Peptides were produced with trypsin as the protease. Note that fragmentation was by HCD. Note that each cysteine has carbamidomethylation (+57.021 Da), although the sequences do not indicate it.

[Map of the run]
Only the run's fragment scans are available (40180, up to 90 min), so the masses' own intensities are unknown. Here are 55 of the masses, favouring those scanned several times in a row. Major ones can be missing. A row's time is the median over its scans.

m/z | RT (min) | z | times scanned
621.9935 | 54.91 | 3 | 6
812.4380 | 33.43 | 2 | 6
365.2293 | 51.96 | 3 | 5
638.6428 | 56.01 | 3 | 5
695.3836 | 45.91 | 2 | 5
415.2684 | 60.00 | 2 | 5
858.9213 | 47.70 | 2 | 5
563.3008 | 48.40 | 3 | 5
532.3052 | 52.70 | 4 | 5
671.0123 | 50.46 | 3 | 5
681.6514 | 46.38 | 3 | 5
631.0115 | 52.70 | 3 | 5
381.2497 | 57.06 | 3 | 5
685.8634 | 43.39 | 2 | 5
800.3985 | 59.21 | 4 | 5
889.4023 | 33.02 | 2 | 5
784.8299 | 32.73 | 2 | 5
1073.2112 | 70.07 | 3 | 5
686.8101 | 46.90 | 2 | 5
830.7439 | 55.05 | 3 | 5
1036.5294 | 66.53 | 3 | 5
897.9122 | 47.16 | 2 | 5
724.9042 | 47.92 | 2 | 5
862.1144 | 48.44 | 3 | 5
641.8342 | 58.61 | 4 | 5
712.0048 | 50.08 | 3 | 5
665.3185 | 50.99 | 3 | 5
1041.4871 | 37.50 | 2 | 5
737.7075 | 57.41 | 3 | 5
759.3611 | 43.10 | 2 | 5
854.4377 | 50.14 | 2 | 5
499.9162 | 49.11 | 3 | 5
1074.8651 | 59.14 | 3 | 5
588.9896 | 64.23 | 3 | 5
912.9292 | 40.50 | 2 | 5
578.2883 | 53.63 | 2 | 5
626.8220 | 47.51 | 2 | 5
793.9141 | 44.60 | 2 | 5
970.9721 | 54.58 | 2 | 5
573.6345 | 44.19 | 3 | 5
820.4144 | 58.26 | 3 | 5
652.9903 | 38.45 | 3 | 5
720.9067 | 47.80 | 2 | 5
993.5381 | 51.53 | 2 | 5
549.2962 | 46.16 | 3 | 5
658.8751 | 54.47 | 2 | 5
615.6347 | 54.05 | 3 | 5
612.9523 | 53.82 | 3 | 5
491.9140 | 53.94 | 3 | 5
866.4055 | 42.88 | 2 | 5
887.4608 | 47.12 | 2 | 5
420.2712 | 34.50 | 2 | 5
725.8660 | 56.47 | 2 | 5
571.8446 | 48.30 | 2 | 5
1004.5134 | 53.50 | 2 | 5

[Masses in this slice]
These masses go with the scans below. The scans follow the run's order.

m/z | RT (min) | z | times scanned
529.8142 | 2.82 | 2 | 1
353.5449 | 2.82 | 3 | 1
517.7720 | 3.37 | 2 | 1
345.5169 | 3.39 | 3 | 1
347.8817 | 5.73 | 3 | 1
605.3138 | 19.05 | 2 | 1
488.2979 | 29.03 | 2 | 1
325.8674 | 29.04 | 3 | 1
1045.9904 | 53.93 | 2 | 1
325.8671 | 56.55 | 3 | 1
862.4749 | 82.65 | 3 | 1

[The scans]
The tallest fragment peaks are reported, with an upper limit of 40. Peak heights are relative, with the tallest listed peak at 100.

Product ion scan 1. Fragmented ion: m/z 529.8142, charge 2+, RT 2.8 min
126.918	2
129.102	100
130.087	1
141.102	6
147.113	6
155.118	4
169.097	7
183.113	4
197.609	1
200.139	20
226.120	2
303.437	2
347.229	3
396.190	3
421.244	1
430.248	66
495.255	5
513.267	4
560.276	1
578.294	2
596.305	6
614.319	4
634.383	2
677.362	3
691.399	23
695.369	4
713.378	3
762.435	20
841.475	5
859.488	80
Peak labels:
147.113  y1 +K
347.229  y3 +TV
634.383  y6 +STV
691.399  y7 +G
762.435  y8 +A
859.488  y9 +P
430.248  y9^2+
200.139  b2 +AK
129.102  y1-H2O
130.087  y1-NH3
841.475  y9-H2O
421.244  y9-H2O^2+
183.113  b2-NH3
495.255  b6-NH3
596.305  b7-NH3
695.369  b8-NH3
141.102  int. PA-CO
169.097  int. PA
226.120  int. PAG
513.267  int. PAGSTV
Candidates, best first:
  AKPAGSTVTVK | 0.99

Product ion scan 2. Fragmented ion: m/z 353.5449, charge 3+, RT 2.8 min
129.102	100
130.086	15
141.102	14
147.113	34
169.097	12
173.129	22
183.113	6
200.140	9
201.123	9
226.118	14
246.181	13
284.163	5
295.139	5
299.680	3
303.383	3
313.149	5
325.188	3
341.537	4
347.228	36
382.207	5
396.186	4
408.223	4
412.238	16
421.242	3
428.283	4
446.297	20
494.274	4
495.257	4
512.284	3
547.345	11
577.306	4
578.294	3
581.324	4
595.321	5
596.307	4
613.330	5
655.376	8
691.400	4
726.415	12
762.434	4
The same neutral mass as scan 1, at another charge and at about the same time. The peaks in common include scan 1's b2, y1, y3, y7 and y8.
Peak labels:
147.113  y1 +K
246.181  y2 +V
347.228  y3 +T
446.297  y4 +V
547.345  y5 +T
691.400  y7 +GS
762.434  y8 +A
200.140  b2 +AK
512.284  b6
613.330  b7 +T
129.102  y1-H2O
130.086  y1-NH3
428.283  y4-H2O
421.242  y9-H2O^2+
183.113  b2-NH3
408.223  b5-NH3
494.274  b6-H2O
495.257  b6-NH3
595.321  b7-H2O
596.307  b7-NH3
141.102  int. PA-CO
169.097  int. PA
173.129  int. TV-CO
201.123  int. TV
226.118  int. PAG
313.149  int. PAGS
Candidates, best first:
  AKPAGSTVTVK | 0.99

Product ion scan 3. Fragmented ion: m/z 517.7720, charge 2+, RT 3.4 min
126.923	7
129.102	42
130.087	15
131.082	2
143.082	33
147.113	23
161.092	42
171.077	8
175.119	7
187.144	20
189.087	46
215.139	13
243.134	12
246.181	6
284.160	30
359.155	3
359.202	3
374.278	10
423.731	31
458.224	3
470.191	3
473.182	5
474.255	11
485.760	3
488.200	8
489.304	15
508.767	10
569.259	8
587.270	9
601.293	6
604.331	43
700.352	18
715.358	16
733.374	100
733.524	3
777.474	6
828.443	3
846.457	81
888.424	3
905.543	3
Peak labels:
147.113  y1 +K
246.181  y2 +V
374.278  y3 +K
489.304  y4 +D
604.331  y5 +D
733.374  y6 +E
846.457  y7 +I
423.731  y7^2+
474.255  y8^2+ +T
189.087  b2 +ST
888.424  b8
129.102  y1-H2O
130.087  y1-NH3
715.358  y6-H2O
828.443  y7-H2O
171.077  b2-H2O
284.160  b3-H2O
161.092  a2
508.767  parent-H2O^2+
187.144  int. TI-CO
215.139  int. TI
243.134  int. IE
359.155  int. DDK
458.224  int. DDKV
488.200  int. EDDK
Candidates, best first:
  STIEDDKVK | 0.99

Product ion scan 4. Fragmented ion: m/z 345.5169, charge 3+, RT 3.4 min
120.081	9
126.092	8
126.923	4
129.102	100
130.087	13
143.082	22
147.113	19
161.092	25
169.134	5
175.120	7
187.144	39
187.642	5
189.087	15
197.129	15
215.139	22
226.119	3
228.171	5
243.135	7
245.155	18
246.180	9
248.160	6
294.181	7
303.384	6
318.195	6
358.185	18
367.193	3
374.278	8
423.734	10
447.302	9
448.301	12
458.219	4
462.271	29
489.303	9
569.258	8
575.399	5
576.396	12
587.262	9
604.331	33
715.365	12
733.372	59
The same neutral mass as scan 3, in a different charge state and at about the same time. Recurring here: scan 3's b2, y1, y2, y3, y4, y5, y6 and y7^2+.
Peak labels:
147.113  y1 +K
246.180  y2 +V
374.278  y3 +K
187.642  y3^2+
489.303  y4 +D
245.155  y4^2+
604.331  y5 +D
733.372  y6 +E
367.193  y6^2+
423.734  y7^2+ +I
189.087  b2 +ST
129.102  y1-H2O
130.087  y1-NH3
228.171  y2-H2O
715.365  y6-H2O
358.185  y6-H2O^2+
161.092  a2
187.144  int. TI-CO
197.129  int. TI-H2O
215.139  int. TI
243.135  int. IE
Candidates, best first:
  STIEDDKVK | 0.99

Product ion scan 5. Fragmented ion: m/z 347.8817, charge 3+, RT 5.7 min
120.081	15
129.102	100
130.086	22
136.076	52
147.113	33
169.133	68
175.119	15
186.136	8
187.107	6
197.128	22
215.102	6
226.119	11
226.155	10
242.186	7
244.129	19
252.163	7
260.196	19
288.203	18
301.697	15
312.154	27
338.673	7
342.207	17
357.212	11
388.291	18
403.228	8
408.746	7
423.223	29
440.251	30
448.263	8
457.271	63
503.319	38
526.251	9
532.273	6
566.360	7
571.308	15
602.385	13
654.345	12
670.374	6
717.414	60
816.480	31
Peak labels:
147.113  y1 +K
260.196  y2 +I
388.291  y3 +K
503.319  y4 +D
252.163  y4^2+
602.385  y5 +V
301.697  y5^2+
717.414  y6 +D
816.480  y7 +V
408.746  y7^2+
457.271  y8^2+ +P
226.155  b2 +KP
440.251  b4 +VD
654.345  b6 +VD
448.263  b8^2+ +KI
129.102  y1-H2O
130.086  y1-NH3
242.186  y2-H2O
186.136  y3-NH3^2+
423.223  b4-NH3
342.207  parent-NH3^3+
169.133  int. PV-CO
187.107  int. VD-CO
197.128  int. PV
215.102  int. VD
244.129  int. DK
312.154  int. PVD
357.212  int. DKI
526.251  int. PVDVD
Candidates, best first:
  KPVDVDKIK | 0.99

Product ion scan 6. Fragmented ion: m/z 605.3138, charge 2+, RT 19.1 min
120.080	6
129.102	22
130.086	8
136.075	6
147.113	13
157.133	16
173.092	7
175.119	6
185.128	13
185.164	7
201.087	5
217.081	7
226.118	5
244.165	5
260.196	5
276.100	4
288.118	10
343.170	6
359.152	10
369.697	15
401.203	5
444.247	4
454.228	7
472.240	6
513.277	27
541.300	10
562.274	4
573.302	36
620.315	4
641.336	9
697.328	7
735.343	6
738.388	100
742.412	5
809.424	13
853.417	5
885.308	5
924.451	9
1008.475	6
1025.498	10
Peak labels:
513.277  y5
641.336  y7 +GA
738.388  y8 +P
369.697  y8^2+
809.424  y9 +A
924.451  y10 +D
1025.498  y11 +T
185.128  b2 +AL
401.203  b4 +TD
472.240  b5 +A
1008.475  y11-NH3
454.228  b5-H2O
157.133  a2
444.247  a5
217.081  int. TD
226.118  int. APG
288.118  int. TDA
Candidates, best first:
  ALTDAPGAPGRPS | 0.99

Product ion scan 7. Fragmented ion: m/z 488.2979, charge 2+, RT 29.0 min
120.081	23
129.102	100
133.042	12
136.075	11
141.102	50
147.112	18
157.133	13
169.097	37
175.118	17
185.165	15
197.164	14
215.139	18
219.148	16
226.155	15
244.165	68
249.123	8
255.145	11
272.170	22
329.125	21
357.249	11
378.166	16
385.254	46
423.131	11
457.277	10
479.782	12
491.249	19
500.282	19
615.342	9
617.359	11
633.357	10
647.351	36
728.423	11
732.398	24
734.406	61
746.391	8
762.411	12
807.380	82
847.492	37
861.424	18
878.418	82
Peak labels:
147.112  y1 +K
244.165  y2 +P
357.249  y3 +L
633.357  y5 +FE
734.406  y6 +T
847.492  y7 +L
129.102  y1-H2O
226.155  y2-H2O
615.342  y5-H2O
479.782  parent-NH3^2+
378.166  int. TFE
491.249  int. LTFE
120.081  immonium F
Candidates, best first:
  KLTFELPK | 0.99

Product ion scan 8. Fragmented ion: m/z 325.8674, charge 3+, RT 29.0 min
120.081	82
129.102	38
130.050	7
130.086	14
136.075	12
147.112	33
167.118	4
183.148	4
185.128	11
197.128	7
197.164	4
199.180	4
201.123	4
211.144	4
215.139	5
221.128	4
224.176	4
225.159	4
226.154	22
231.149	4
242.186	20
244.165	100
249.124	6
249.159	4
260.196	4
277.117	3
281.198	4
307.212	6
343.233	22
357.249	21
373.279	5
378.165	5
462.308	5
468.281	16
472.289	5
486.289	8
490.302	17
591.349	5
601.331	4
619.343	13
Same neutral mass as scan 7, at another charge and at about the same time. Shared peaks include scan 7's y1, y2 and y3.
Peak labels:
147.112  y1 +K
244.165  y2 +P
357.249  y3 +L
486.289  y4 +E
242.186  b2 +KL
343.233  b3 +T
490.302  b4 +F
619.343  b5 +E
129.102  y1-H2O
130.086  y1-NH3
226.154  y2-H2O
468.281  y4-H2O
224.176  b2-H2O
225.159  b2-NH3
472.289  b4-H2O
601.331  b5-H2O
462.308  a4
591.349  a5
183.148  int. LP-CO
197.128  int. LT-H2O
211.144  int. LP
215.139  int. LT
221.128  int. TF-CO
249.124  int. TF
277.117  int. FE
378.165  int. TFE
120.081  immonium F
Candidates, best first:
  KLTFELPK | 0.99

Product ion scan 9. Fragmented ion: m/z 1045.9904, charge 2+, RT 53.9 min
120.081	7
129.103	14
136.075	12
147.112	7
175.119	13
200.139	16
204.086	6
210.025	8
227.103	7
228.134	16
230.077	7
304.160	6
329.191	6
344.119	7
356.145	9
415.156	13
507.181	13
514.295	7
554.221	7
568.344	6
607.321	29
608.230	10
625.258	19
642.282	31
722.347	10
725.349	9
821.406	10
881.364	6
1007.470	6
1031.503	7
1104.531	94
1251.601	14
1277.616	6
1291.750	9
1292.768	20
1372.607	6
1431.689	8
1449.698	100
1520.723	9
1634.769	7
Peak labels:
175.119  y1 +R
304.160  y2 +E
607.321  y5 +GFV
722.347  y6 +D
821.406  y7 +V
1007.470  y9 +GE
1104.531  y10 +P
1251.601  y11 +F
1449.698  y13 +PT
725.349  y13^2+
1520.723  y14 +A
1634.769  y15 +N
228.134  b2 +NI
642.282  b6
1431.689  y13-H2O
554.221  b5-NH3
625.258  b6-NH3
200.139  a2
230.077  int. ND
344.119  int. NDN
415.156  int. NDNA
120.081  immonium F
Candidates, best first:
  NINDNAPTFPGEVDGFVER | 0.99

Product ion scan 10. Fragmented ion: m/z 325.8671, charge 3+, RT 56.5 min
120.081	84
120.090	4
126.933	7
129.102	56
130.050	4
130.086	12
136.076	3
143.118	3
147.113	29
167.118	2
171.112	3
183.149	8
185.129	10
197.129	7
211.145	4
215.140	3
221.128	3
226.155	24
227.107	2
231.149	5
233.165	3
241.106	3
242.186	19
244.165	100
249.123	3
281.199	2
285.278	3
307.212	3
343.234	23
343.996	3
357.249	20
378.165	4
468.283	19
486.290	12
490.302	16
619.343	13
Same precursor as scan 8, but 28 min later. Recurring here: scan 8's b2, b3, b4, b5, y1, y2, y3 and y4.
Peak labels:
147.113  y1 +K
244.165  y2 +P
357.249  y3 +L
486.290  y4 +E
242.186  b2 +KL
343.234  b3 +T
490.302  b4 +F
619.343  b5 +E
129.102  y1-H2O
130.086  y1-NH3
226.155  y2-H2O
468.283  y4-H2O
183.149  int. LP-CO
197.129  int. LT-H2O
211.145  int. LP
215.140  int. LT
221.128  int. TF-CO
249.123  int. TF
378.165  int. TFE
120.081  immonium F
Candidates, best first:
  KLTFELPK | 0.99

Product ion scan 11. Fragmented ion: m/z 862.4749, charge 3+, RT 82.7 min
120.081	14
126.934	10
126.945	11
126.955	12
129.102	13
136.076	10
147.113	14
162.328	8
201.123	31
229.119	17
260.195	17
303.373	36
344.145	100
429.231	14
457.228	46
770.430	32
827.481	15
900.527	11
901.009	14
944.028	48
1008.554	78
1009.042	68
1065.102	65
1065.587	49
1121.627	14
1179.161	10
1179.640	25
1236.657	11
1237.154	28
Peak labels:
147.113  y1 +K
260.195  y2 +L
770.430  y14^2+
900.527  y16^2+ +FI
944.028  y17^2+ +S
1008.554  y18^2+ +E
1065.102  y19^2+ +L
1121.627  y20^2+ +L
1179.161  y21^2+ +D
1236.657  y22^2+ +D
229.119  b2 +ID
344.145  b3 +D
457.228  b4 +L
129.102  y1-H2O
201.123  a2
429.231  a4
120.081  immonium F
1237.154  y22^2+ 13C
Candidates, best first:
  IDDLLESFIGIRDPDLAETLVLK | 0.90

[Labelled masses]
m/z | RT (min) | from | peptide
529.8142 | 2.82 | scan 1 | AKPAGSTVTVK
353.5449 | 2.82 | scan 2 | AKPAGSTVTVK
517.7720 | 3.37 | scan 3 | STIEDDKVK
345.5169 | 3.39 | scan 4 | STIEDDKVK
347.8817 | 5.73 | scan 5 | KPVDVDKIK
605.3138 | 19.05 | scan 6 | ALTDAPGAPGRPS
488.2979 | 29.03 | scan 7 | KLTFELPK
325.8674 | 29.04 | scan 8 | KLTFELPK
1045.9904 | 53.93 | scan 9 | NINDNAPTFPGEVDGFVER
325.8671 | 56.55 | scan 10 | KLTFELPK
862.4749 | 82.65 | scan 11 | IDDLLESFIGIRDPDLAETLVLK